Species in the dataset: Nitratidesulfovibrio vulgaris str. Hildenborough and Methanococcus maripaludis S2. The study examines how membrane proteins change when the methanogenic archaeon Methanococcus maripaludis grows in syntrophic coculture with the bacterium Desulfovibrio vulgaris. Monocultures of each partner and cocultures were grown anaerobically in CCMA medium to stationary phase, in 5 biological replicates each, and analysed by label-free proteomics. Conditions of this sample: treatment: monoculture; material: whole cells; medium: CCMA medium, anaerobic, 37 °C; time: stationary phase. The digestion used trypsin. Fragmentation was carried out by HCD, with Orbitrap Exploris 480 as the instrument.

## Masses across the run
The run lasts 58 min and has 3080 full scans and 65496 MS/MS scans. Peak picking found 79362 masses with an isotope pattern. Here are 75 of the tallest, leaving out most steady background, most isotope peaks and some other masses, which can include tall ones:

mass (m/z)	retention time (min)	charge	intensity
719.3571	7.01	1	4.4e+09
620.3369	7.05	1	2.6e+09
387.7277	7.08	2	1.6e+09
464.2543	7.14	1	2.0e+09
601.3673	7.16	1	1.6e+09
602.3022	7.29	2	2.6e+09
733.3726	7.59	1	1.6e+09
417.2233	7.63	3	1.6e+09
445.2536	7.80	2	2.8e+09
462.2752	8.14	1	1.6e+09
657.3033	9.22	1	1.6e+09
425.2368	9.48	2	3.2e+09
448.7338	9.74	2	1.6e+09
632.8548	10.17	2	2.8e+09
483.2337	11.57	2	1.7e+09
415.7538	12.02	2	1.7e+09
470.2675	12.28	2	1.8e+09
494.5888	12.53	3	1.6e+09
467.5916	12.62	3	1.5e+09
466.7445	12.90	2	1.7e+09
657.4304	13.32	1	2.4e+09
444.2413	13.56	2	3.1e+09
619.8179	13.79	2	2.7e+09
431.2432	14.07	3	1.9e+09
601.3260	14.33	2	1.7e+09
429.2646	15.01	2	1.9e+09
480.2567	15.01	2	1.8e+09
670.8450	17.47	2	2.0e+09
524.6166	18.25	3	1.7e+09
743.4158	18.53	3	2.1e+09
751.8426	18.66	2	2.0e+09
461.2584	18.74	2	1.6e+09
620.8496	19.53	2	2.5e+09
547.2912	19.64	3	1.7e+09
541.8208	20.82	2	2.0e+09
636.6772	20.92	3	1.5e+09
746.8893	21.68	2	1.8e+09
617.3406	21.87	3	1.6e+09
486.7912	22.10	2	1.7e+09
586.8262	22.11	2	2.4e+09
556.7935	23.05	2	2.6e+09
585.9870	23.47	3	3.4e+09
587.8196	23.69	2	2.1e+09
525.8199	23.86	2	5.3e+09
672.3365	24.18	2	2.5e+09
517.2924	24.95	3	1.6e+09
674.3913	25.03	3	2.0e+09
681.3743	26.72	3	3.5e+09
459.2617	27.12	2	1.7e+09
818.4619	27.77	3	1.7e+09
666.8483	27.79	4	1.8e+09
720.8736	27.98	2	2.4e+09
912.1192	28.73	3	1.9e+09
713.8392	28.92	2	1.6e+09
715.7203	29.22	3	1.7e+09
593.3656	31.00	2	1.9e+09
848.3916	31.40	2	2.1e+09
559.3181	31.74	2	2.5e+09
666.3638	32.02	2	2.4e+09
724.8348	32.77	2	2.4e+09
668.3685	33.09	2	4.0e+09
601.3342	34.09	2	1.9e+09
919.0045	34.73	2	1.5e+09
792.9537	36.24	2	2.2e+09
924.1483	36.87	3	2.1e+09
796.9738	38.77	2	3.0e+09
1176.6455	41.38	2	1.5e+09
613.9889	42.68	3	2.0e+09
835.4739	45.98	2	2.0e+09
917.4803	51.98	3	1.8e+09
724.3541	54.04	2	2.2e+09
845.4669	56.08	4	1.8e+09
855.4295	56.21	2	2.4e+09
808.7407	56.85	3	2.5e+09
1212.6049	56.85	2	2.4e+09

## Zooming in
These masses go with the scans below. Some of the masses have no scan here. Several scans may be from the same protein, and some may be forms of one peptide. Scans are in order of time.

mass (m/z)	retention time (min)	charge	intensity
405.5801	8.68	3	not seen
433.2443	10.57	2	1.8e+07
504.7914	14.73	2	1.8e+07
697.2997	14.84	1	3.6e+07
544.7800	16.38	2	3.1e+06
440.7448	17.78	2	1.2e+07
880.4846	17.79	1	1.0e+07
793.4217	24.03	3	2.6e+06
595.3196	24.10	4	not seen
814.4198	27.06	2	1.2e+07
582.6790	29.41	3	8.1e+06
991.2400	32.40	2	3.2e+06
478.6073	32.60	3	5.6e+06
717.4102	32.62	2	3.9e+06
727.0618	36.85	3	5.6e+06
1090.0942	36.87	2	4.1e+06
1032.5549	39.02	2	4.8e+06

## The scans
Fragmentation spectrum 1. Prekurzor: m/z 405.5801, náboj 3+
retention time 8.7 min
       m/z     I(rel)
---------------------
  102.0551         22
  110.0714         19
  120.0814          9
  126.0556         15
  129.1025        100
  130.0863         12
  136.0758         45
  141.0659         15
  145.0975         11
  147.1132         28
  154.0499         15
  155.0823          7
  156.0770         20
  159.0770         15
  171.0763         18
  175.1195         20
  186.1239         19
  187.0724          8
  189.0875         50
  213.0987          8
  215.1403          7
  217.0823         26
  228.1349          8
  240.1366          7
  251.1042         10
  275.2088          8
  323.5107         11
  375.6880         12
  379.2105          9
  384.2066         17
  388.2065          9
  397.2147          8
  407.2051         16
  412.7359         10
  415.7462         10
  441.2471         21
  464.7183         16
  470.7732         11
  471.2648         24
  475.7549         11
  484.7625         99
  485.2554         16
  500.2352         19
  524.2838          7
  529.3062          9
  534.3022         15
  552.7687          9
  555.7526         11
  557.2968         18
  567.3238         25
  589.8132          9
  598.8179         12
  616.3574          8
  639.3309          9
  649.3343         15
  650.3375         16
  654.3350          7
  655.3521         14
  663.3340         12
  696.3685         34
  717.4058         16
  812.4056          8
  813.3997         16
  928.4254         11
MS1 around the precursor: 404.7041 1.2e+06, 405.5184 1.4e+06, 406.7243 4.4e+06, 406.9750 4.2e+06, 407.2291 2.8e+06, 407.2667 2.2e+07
Peak annotations:
147.1132  y1
717.4058  y7
415.7462  y8^2+
470.7732  b9^2+
129.1025  y1-18
130.0863  y1-17
186.1239  y2-18
155.0823  b2-18
145.0975  a2
Best match: ATIVLATRNAGK (confidence 0.90)
From: dITP/XTP pyrophosphatase (DVU_3154, Q726F4, Nitratidesulfovibrio vulgaris)

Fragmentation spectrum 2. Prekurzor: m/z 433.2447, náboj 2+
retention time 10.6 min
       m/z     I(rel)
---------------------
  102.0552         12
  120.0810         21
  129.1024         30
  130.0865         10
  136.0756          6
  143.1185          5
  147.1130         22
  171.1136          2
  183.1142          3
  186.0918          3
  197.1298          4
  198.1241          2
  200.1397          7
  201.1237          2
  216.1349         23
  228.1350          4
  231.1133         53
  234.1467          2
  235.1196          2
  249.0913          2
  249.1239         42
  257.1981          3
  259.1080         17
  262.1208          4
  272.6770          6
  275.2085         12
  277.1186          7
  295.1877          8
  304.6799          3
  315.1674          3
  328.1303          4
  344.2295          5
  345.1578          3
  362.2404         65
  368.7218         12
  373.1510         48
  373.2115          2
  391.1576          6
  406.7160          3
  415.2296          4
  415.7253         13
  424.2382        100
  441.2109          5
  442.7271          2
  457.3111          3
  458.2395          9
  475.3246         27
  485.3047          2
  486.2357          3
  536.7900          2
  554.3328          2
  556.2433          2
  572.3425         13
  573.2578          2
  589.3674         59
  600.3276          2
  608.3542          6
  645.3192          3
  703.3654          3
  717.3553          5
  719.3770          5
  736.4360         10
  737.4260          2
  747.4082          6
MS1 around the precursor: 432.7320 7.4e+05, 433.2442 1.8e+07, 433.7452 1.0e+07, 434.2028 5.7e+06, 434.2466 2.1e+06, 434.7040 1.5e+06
Peak annotations:
147.1130  y1
275.2085  y2
362.2404  y3
475.3246  y4
589.3674  y5
295.1877  y5^2+
736.4360  y6
368.7218  y6^2+
277.1186  b2
391.1576  b3
719.3770  b6
129.1024  y1-18
130.0865  y1-17
257.1981  y2-18
344.2295  y3-18
457.3111  y4-18
572.3425  y5-17
259.1080  b2-18
373.1510  b3-18
486.2357  b4-18
102.0552  a1
249.1239  a2
424.2382  prec-18^2+
183.1142  int(IS-18)
198.1241  int(SK-18)
200.1397  int(NI-28)
201.1237  int(IS)
216.1349  int(SK)
228.1350  int(NI)
262.1208  int(FN)
315.1674  int(NIS)
120.0810  immonium F
Best match: EFNISKK (confidence 0.99)
From: Conserved hypothetical archaeal protein (MMP0409, Q6M062)

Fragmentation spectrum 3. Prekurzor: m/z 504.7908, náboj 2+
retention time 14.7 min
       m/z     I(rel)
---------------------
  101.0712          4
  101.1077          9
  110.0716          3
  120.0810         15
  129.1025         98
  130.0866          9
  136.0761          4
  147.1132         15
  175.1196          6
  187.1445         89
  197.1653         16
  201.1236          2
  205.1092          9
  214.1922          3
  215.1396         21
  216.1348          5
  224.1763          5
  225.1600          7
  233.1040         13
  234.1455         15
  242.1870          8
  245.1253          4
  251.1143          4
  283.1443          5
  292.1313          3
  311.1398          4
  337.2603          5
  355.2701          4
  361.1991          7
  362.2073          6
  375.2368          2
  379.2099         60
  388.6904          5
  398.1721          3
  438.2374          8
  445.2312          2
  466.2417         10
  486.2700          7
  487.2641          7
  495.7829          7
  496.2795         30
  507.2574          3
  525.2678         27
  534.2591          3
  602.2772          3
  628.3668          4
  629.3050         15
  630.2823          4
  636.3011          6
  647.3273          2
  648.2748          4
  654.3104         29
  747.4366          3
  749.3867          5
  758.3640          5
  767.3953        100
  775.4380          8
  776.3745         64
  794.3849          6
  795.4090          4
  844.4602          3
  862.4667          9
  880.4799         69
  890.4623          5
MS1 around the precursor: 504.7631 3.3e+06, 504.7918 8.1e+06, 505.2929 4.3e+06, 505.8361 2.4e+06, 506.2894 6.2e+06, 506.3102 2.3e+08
Peak annotations:
147.1132  y1
234.1455  y2
438.2374  y4
525.2678  y5
654.3104  y6
767.3953  y7
880.4799  y8
242.1870  b2
355.2701  b3
628.3668  b6
775.4380  b7
862.4667  b8
129.1025  y1-18
130.0866  y1-17
216.1348  y2-18
507.2574  y5-18
636.3011  y6-18
749.3867  y7-18
224.1763  b2-18
225.1600  b2-17
337.2603  b3-18
844.4602  b8-18
101.1077  a1
214.1922  a2
747.4366  a7
495.7829  prec-18^2+
496.2795  prec-17^2+
292.1313  int(SGF)
120.0810  immonium F
Best match: KLLESGFSK (confidence 0.99)
From: Conserved hypothetical archaeal protein (MMP0409, Q6M062)

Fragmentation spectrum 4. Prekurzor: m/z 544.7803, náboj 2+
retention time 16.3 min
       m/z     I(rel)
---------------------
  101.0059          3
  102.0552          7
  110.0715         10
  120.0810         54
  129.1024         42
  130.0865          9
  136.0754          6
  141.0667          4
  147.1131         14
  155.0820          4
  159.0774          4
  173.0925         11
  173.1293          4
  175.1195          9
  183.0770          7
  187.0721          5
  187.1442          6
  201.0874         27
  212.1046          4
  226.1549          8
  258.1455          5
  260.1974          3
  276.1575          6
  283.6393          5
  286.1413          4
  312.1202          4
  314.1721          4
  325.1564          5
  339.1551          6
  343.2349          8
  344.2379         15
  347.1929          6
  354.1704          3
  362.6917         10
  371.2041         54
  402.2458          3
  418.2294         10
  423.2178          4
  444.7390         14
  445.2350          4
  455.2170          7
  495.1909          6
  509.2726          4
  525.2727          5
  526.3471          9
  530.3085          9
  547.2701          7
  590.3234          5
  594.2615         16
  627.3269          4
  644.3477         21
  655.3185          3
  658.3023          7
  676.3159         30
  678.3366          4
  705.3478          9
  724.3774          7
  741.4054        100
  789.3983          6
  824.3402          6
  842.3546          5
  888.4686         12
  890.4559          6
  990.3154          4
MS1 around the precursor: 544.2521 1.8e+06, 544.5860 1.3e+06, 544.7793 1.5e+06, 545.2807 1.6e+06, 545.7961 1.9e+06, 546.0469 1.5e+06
Peak annotations:
175.1195  y1
402.2458  y3
530.3085  y4
644.3477  y5
741.4054  y6
371.2041  y6^2+
888.4686  y7
444.7390  y7^2+
201.0874  b2
627.3269  y5-17
724.3774  y6-17
362.6917  y6-17^2+
183.0770  b2-18
102.0552  a1
173.0925  a2
212.1046  int(PN)
120.0810  immonium F
Best match: EAFPNQNIR (confidence 0.99)
From: Conserved hypothetical archaeal protein (MMP0409, Q6M062)
Likely also present: ADGHNVM(ox)TIEEAAEK/3 at m/z 544.25, with y1 147.1131, b2 187.0721, y2 276.1575, y3 347.1929, y4 418.2294, y5 547.2701, b6 594.2615, y6 676.3159, y7 789.3983

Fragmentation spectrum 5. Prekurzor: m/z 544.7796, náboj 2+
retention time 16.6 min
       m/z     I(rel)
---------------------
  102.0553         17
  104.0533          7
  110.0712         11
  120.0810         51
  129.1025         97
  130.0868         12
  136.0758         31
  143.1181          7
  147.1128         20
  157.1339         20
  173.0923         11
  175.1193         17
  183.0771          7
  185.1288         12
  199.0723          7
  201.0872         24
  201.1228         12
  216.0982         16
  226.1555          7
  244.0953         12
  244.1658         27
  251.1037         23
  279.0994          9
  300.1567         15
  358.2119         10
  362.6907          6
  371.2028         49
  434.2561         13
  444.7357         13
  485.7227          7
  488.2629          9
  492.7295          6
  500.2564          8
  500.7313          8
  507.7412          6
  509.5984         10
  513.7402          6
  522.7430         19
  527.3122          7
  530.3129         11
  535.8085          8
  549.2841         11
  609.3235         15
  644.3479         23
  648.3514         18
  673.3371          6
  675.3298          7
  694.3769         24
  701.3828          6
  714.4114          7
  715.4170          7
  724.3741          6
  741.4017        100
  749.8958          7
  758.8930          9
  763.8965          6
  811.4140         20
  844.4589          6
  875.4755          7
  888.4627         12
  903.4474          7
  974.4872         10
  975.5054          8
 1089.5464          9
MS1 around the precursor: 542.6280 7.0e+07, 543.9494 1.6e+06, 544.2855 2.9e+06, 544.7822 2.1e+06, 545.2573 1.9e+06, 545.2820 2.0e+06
The same precursor as scan 4 and at about the same time. The peaks in common include that scan's b2, y1, y4, y5, y6, y6^2+, y7 and y7^2+.
Peak annotations:
175.1193  y1
530.3129  y4
644.3479  y5
741.4017  y6
371.2028  y6^2+
888.4627  y7
444.7357  y7^2+
201.0872  b2
724.3741  y6-17
362.6907  y6-17^2+
183.0771  b2-18
102.0553  a1
173.0923  a2
120.0810  immonium F
Best match: EAFPNQNIR (confidence 0.99)
From: Conserved hypothetical archaeal protein (MMP0409, Q6M062)

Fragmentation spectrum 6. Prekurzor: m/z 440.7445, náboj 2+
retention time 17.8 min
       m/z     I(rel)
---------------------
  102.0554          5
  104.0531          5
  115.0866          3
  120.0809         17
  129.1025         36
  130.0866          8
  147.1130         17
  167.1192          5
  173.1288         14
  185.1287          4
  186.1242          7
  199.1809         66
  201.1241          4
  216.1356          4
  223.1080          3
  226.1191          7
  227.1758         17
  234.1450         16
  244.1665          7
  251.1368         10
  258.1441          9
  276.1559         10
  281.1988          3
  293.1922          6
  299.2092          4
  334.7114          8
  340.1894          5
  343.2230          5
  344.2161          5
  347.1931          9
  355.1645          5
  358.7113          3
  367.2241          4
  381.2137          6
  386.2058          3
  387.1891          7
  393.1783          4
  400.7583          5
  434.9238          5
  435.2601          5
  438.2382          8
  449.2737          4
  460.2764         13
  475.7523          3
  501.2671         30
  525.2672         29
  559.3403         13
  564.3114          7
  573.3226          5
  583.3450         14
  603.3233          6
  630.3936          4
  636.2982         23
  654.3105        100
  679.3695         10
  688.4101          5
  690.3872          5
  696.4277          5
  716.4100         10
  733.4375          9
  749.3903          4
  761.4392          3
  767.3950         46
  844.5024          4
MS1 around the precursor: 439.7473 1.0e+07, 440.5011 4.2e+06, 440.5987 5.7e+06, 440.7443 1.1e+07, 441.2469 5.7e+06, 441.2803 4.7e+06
Relative to scan 3, this peptide measures about 128.09 Da lighter. The peaks in common include that scan's y1, y2, y4, y5, y6 and y7. Moved by the same mass: that scan's b3 to 227.1758 (b2 here).
Peak annotations:
147.1130  y1
234.1450  y2
381.2137  y3
438.2382  y4
525.2672  y5
654.3105  y6
767.3950  y7
227.1758  b2
129.1025  y1-18
130.0866  y1-17
216.1356  y2-18
636.2982  y6-18
749.3903  y7-18
199.1809  a2
387.1891  int(LESG)
102.0554  immonium E
120.0809  immonium F
Best match: LLESGFSK (confidence 0.99)
From: Conserved hypothetical archaeal protein (MMP0409, Q6M062)
Likely also present: KLKPYMVLAEK/3 at m/z 440.60, with y2 276.1559, y3 347.1931, y4 460.2764, b5 630.3936, y6 690.3872, b6 761.4392

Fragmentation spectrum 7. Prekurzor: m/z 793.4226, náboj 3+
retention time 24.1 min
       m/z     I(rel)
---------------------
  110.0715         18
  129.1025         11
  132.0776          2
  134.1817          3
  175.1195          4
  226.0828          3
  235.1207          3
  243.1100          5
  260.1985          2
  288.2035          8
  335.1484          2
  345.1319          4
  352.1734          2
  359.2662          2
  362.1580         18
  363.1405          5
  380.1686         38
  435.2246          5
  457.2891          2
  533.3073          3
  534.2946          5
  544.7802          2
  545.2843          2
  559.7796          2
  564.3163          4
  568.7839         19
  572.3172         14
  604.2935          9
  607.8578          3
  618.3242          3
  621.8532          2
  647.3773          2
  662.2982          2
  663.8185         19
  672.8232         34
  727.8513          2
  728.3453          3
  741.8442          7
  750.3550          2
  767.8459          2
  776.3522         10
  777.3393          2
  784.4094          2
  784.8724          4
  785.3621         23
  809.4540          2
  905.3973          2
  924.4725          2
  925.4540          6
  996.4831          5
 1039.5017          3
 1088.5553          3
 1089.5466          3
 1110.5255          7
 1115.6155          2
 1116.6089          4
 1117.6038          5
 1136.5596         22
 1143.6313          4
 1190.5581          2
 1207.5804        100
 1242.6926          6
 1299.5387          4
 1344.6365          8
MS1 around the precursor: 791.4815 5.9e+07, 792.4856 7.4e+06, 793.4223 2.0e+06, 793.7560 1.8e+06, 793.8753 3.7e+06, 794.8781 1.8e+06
Peak annotations:
533.3073  y5
809.4540  y7
924.4725  y8
1039.5017  y9
1136.5596  y10
568.7839  y10^2+
618.3242  y11^2+
1143.6313  b10
572.3172  b10^2+
1242.6926  b11
621.8532  b11^2+
129.1025  y1-18
559.7796  y10-18^2+
Best match: KIEKELSISDVPDDYLGKNSK (confidence 0.90)
From: Conserved hypothetical archaeal protein (MMP0409, Q6M062)
Likely also present: NQHPNAMTEFEIR/2 at m/z 793.87, with y1 175.1195, b2 243.1100, y2 288.2035, b3 380.1686, y4 564.3163, b6 662.2982, y8 996.4831, y9 1110.5255, y10 1207.5804, b11 1299.5387, y11 1344.6365

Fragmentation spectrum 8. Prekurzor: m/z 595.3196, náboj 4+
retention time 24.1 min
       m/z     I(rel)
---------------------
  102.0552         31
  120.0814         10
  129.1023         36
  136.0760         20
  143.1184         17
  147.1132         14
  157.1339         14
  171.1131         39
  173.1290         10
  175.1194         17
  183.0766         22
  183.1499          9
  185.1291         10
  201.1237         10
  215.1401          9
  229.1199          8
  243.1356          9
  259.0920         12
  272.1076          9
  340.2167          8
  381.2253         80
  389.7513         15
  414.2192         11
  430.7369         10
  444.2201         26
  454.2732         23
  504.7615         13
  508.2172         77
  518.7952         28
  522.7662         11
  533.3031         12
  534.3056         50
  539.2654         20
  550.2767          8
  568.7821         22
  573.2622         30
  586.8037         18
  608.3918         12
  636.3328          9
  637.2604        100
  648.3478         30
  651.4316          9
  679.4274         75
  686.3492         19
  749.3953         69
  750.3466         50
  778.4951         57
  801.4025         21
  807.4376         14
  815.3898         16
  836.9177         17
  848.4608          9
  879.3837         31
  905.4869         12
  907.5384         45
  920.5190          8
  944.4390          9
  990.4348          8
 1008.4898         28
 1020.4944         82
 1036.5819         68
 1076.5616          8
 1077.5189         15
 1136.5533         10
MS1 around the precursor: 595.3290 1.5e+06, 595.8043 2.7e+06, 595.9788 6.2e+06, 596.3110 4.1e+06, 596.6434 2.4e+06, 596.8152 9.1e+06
Same neutral mass as scan 7, at another charge and at about the same time. Shared peaks include that scan's y5, y10 and y10^2+.
Peak annotations:
147.1132  y1
533.3031  y5
1136.5533  y10
568.7821  y10^2+
129.1023  y1-18
102.0552  immonium E
136.0760  immonium Y
Best match: KIEKELSISDVPDDYLGKNSK (confidence 0.60)
From: Conserved hypothetical archaeal protein (MMP0409, Q6M062), if the peptide is right
Likely also present: LAGRPIAVEELEGM(ox)ER/3 at m/z 595.98, with y1 175.1194, b2 185.1291, y4 508.2172, b6 608.3918, y5 637.2604, b7 679.4274, y6 750.3466, b8 778.4951, y7 879.3837, b9 907.5384, b10 1036.5819

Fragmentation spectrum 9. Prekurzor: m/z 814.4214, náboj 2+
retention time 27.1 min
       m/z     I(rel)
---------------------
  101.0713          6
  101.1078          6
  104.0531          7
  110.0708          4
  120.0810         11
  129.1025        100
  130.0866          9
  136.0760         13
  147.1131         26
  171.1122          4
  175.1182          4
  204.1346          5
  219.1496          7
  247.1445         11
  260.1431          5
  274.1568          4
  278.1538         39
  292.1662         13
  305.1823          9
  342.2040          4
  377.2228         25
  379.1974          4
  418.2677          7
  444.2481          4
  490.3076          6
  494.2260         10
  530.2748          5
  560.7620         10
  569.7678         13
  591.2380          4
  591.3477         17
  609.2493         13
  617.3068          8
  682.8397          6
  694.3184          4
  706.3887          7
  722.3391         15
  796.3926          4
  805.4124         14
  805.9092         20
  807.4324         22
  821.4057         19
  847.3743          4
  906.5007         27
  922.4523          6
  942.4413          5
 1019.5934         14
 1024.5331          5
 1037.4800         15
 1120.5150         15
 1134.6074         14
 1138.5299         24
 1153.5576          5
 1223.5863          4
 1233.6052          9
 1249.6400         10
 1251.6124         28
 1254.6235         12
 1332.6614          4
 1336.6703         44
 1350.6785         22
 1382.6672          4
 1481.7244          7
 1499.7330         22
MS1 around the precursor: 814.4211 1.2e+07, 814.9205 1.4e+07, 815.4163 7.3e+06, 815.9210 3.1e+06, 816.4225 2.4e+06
Peak annotations:
147.1131  y1
278.1538  y2
377.2228  y3
490.3076  y4
706.3887  y6
807.4324  y7
906.5007  y8
1134.6074  y10
1249.6400  y11
1336.6703  y12
1499.7330  y13
292.1662  b2
379.1974  b3
494.2260  b4
609.2493  b5
722.3391  b6
821.4057  b7
922.4523  b8
1037.4800  b9
1138.5299  b10
569.7678  b10^2+
1251.6124  b11
1350.6785  b12
1481.7244  b13
129.1025  y1-18
130.0866  y1-17
260.1431  y2-18
274.1568  b2-18
591.2380  b5-18
1120.5150  b10-18
560.7620  b10-18^2+
1233.6052  b11-18
617.3068  b11-18^2+
1332.6614  b12-18
101.1078  a1
805.4124  prec-18^2+
805.9092  prec-17^2+
104.0531  immonium M
136.0760  immonium Y
Best match: KYSDDIVTDTIVMK (confidence 0.99)
From: Conserved hypothetical archaeal protein (MMP0409, Q6M062)

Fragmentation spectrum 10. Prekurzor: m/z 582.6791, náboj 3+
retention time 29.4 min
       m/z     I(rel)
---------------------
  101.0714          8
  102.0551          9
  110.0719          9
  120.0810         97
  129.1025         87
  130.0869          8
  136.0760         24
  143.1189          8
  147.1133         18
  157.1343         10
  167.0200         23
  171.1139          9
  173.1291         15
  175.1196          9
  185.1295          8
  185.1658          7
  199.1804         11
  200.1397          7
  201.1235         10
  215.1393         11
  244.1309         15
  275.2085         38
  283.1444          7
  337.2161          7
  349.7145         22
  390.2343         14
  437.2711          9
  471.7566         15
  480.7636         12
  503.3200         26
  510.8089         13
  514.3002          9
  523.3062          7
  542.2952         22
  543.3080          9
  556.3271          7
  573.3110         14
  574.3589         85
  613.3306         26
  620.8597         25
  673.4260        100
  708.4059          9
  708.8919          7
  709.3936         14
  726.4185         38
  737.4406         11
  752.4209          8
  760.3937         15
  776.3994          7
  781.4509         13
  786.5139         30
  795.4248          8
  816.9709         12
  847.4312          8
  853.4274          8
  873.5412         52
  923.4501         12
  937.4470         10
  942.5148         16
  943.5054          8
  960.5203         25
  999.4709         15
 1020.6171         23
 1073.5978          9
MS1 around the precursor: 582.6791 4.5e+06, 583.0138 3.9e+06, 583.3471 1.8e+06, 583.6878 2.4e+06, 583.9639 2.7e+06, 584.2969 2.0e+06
Peak annotations:
147.1133  y1
275.2085  y2
390.2343  y3
503.3200  y4
574.3589  y5
673.4260  y6
337.2161  y6^2+
786.5139  y7
873.5412  y8
437.2711  y8^2+
1020.6171  y9
510.8089  y9^2+
781.4509  y14^2+
816.9709  y15^2+
185.1295  b2
613.3306  b6
726.4185  b7
960.5203  b9
480.7636  b9^2+
1073.5978  b10
129.1025  y1-18
130.0869  y1-17
708.8919  y13-17^2+
708.4059  b7-18
709.3936  b7-17
942.5148  b9-18
943.5054  b9-17
471.7566  b9-18^2+
157.1343  a2
143.1189  int(GI-28)
171.1139  int(GI)
173.1291  int(SI-28)
200.1397  int(AK)
201.1235  int(SI)
244.1309  int(DK)
101.0714  immonium Q
120.0810  immonium F
Best match: LAKQDGIFSIVALDKK (confidence 0.99)
From: Conserved hypothetical archaeal protein (MMP0409, Q6M062)

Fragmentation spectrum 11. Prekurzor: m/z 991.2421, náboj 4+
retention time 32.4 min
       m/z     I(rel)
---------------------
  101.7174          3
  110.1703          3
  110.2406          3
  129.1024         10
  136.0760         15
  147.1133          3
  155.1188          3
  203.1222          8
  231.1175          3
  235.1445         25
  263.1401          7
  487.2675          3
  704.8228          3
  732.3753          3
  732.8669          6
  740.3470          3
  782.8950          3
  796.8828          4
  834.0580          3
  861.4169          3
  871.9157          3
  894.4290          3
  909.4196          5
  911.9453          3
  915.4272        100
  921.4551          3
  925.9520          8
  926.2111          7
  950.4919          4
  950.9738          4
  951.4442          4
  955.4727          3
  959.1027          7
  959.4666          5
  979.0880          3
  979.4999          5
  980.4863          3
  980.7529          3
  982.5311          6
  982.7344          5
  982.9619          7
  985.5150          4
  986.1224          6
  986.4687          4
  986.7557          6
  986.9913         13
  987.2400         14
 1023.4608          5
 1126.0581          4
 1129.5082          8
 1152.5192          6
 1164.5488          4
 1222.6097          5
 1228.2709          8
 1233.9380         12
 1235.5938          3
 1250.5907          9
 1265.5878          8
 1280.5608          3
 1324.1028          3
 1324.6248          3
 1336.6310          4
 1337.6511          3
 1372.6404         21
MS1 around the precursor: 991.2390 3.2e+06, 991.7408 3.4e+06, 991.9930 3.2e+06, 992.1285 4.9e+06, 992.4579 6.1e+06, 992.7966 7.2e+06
Peak annotations: no ion series assigned
Best match: unidentified

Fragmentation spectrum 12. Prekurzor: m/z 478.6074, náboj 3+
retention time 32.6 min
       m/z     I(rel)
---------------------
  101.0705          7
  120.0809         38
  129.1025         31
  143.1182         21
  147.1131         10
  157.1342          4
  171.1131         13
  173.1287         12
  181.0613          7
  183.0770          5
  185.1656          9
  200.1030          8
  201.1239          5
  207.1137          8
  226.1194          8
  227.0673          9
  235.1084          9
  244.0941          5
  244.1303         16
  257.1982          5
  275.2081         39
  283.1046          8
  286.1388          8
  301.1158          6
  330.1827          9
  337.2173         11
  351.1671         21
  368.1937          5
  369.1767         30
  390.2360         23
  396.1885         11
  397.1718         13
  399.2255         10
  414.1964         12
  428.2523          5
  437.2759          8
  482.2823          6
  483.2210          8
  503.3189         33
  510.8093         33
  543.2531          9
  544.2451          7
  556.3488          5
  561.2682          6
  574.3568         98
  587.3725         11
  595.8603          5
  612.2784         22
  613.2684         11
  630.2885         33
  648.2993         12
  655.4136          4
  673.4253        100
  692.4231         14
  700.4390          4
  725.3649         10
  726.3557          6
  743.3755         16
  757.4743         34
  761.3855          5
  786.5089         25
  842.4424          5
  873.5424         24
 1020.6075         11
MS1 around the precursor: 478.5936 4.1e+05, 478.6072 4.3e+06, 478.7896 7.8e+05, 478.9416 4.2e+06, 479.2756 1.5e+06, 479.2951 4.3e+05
Relative to scan 10, the neutral mass is about 312.22 Da lighter. The peaks in common include scan 10's y5, y6, y6^2+, y7, y8, y8^2+, y9 and y9^2+. Moved by the same mass: that scan's b6 to 301.1158 (b3 here), b7 to 414.1964 (b4 here), b9 to 648.2993 (b6 here), b10 to 761.3855 (b7 here).
Peak annotations:
147.1131  y1
275.2081  y2
390.2360  y3
503.3189  y4
574.3568  y5
673.4253  y6
337.2173  y6^2+
786.5089  y7
873.5424  y8
437.2759  y8^2+
1020.6075  y9
510.8093  y9^2+
595.8603  y11^2+
244.0941  b2
301.1158  b3
414.1964  b4
561.2682  b5
648.2993  b6
761.3855  b7
129.1025  y1-18
257.1982  y2-18
556.3488  y5-18
655.4136  y6-18
227.0673  b2-17
283.1046  b3-18
396.1885  b4-18
397.1718  b4-17
543.2531  b5-18
544.2451  b5-17
630.2885  b6-18
743.3755  b7-18
842.4424  b8-18
101.0705  a1
143.1182  int(GI-28)
171.1131  int(GI)
173.1287  int(SI-28)
201.1239  int(SI)
207.1137  int(FS-28)
235.1084  int(FS)
244.1303  int(DK)
286.1388  int(DGI)
399.2255  int(VALD)
428.2523  int(ALDK)
120.0809  immonium F
Best match: QDGIFSIVALDKK (confidence 0.99)
From: Conserved hypothetical archaeal protein (MMP0409, Q6M062)

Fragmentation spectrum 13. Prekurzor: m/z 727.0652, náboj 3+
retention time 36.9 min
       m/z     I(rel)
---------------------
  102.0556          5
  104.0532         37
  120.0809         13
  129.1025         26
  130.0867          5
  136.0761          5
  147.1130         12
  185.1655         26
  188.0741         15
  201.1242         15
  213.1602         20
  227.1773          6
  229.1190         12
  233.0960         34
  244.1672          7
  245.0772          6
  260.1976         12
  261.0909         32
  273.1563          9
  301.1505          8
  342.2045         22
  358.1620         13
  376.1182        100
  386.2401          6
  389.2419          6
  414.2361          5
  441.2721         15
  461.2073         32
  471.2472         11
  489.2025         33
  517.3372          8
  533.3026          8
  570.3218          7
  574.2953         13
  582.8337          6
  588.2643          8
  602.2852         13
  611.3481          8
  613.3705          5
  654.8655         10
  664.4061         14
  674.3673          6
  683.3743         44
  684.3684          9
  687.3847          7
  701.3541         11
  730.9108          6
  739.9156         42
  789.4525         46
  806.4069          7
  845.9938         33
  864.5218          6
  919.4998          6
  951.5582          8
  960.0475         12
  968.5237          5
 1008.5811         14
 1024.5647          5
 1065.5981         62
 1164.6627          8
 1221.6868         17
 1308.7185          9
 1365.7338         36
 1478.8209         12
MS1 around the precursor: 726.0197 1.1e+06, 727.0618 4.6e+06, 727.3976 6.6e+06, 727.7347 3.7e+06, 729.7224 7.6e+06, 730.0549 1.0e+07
Peak annotations:
147.1130  y1
260.1976  y2
389.2419  y3
517.3372  y4
664.4061  y5
864.5218  y7
951.5582  y8
1008.5811  y9
1065.5981  y10
533.3026  y10^2+
1164.6627  y11
582.8337  y11^2+
1221.6868  y12
611.3481  y12^2+
1308.7185  y13
654.8655  y13^2+
1365.7338  y14
683.3743  y14^2+
1478.8209  y15
739.9156  y15^2+
789.4525  y16^2+
845.9938  y17^2+
960.0475  y19^2+
1024.5647  y20^2+
261.0909  b2
376.1182  b3
489.2025  b4
602.2852  b5
701.3541  b6
129.1025  y1-18
130.0867  y1-17
674.3673  y14-18^2+
730.9108  y15-18^2+
233.0960  a2
461.2073  a4
574.2953  a5
185.1655  int(IV-28)
201.1242  int(TV)
213.1602  int(IV)
227.1773  int(II)
229.1190  int(DI)
245.0772  int(ED)
301.1505  int(GSGV)
342.2045  int(DII)
358.1620  int(EDI)
441.2721  int(DIIV)
471.2472  int(EDII)
102.0556  immonium E
104.0532  immonium M
120.0809  immonium F
Best match: MEDIIVIGSGVGGSTVFKELK (confidence 0.99)
From: Conserved hypothetical archaeal protein (MMP0409, Q6M062)

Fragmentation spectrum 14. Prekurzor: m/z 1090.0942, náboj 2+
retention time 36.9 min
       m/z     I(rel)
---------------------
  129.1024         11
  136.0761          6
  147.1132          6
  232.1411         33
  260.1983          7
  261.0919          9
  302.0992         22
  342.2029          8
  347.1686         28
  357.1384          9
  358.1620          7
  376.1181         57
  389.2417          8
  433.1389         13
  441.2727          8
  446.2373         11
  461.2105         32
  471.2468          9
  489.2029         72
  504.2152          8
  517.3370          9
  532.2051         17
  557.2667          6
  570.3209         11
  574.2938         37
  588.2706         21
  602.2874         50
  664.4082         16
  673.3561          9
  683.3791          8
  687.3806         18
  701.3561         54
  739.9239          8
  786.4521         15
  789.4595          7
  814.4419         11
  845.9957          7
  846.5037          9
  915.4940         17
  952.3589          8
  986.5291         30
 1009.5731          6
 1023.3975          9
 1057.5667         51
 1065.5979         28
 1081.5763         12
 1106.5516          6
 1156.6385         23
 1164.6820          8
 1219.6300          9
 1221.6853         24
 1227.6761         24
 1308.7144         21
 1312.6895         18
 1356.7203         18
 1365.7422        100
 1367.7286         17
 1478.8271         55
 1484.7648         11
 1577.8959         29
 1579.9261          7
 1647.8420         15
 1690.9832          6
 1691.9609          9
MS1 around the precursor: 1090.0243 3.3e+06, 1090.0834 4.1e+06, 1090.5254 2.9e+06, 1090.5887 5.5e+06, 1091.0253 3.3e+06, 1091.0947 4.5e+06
The same neutral mass as scan 13, at another charge and at about the same time. Shared peaks include scan 13's y12, y13, y14, y14^2+, y15, y15^2+, y16^2+ and y17^2+.
Peak annotations:
147.1132  y1
260.1983  y2
389.2417  y3
517.3370  y4
664.4082  y5
1065.5979  y10
1221.6853  y12
1308.7144  y13
1365.7422  y14
683.3791  y14^2+
1478.8271  y15
739.9239  y15^2+
1577.8959  y16
789.4595  y16^2+
1690.9832  y17
845.9957  y17^2+
261.0919  b2
376.1181  b3
489.2029  b4
602.2874  b5
701.3561  b6
814.4419  b7
129.1024  y1-18
846.5037  y7-18
461.2105  a4
574.2938  a5
786.4521  a7
1081.5763  prec-17^2+
342.2029  int(DII)
358.1620  int(EDI)
441.2727  int(DIIV)
471.2468  int(EDII)
Best match: MEDIIVIGSGVGGSTVFKELK (confidence 0.99)
From: Conserved hypothetical archaeal protein (MMP0409, Q6M062)

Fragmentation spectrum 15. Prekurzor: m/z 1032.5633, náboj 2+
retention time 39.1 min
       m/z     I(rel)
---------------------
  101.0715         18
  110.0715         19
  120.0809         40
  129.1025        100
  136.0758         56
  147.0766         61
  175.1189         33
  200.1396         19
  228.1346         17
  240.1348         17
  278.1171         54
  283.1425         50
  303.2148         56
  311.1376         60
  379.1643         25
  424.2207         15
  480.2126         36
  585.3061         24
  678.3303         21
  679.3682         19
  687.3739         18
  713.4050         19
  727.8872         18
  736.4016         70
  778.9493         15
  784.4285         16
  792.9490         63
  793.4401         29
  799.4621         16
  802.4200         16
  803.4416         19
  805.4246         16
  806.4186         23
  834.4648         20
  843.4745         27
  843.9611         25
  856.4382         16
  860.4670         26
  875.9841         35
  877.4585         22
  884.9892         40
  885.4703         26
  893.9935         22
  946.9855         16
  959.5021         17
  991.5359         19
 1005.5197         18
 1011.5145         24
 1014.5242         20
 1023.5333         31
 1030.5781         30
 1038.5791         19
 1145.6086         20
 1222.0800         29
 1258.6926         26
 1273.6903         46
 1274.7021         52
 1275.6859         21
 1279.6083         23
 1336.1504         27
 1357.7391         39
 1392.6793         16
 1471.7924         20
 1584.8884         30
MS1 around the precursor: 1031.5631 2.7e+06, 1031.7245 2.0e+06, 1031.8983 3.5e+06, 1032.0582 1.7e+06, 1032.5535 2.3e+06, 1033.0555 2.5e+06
Peak annotations: no ion series assigned
Best match: unassigned

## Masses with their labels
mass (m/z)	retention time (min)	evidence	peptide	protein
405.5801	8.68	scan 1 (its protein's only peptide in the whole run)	ATIVLATRNAGK	DVU_3154 (rests on one peptide)
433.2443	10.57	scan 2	EFNISKK	Conserved hypothetical archaeal protein (Q6M062)
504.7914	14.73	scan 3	KLLESGFSK	Conserved hypothetical archaeal protein (Q6M062)
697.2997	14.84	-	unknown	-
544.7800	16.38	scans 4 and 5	EAFPNQNIR	Conserved hypothetical archaeal protein (Q6M062)
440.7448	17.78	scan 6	LLESGFSK	Conserved hypothetical archaeal protein (Q6M062)
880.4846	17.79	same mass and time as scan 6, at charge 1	LLESGFSK	Conserved hypothetical archaeal protein (Q6M062)
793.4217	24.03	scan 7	KIEKELSISDVPDDYLGKNSK	Conserved hypothetical archaeal protein (Q6M062)
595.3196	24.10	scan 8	KIEKELSISDVPDDYLGKNSK (uncertain)	Conserved hypothetical archaeal protein (Q6M062), if the peptide is right
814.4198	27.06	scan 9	KYSDDIVTDTIVMK	Conserved hypothetical archaeal protein (Q6M062)
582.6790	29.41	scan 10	LAKQDGIFSIVALDKK	Conserved hypothetical archaeal protein (Q6M062)
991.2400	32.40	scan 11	unknown	-
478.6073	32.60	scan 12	QDGIFSIVALDKK	Conserved hypothetical archaeal protein (Q6M062)
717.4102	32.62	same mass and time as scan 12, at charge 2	QDGIFSIVALDKK	Conserved hypothetical archaeal protein (Q6M062)
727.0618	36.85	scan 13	MEDIIVIGSGVGGSTVFKELK	Conserved hypothetical archaeal protein (Q6M062)
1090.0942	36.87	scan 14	MEDIIVIGSGVGGSTVFKELK	Conserved hypothetical archaeal protein (Q6M062)
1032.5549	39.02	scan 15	unknown	-

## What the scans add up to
- Scans 2, 3, 4, 5, 6, 7, 9, 10, 12, 13 and 14: 9 peptides of Conserved hypothetical archaeal protein (MMP0409, Q6M062). These scans cover residues 1-30, 73-79, 85-114 and 147-176 of its 386 residues. Scan 8 may belong here too.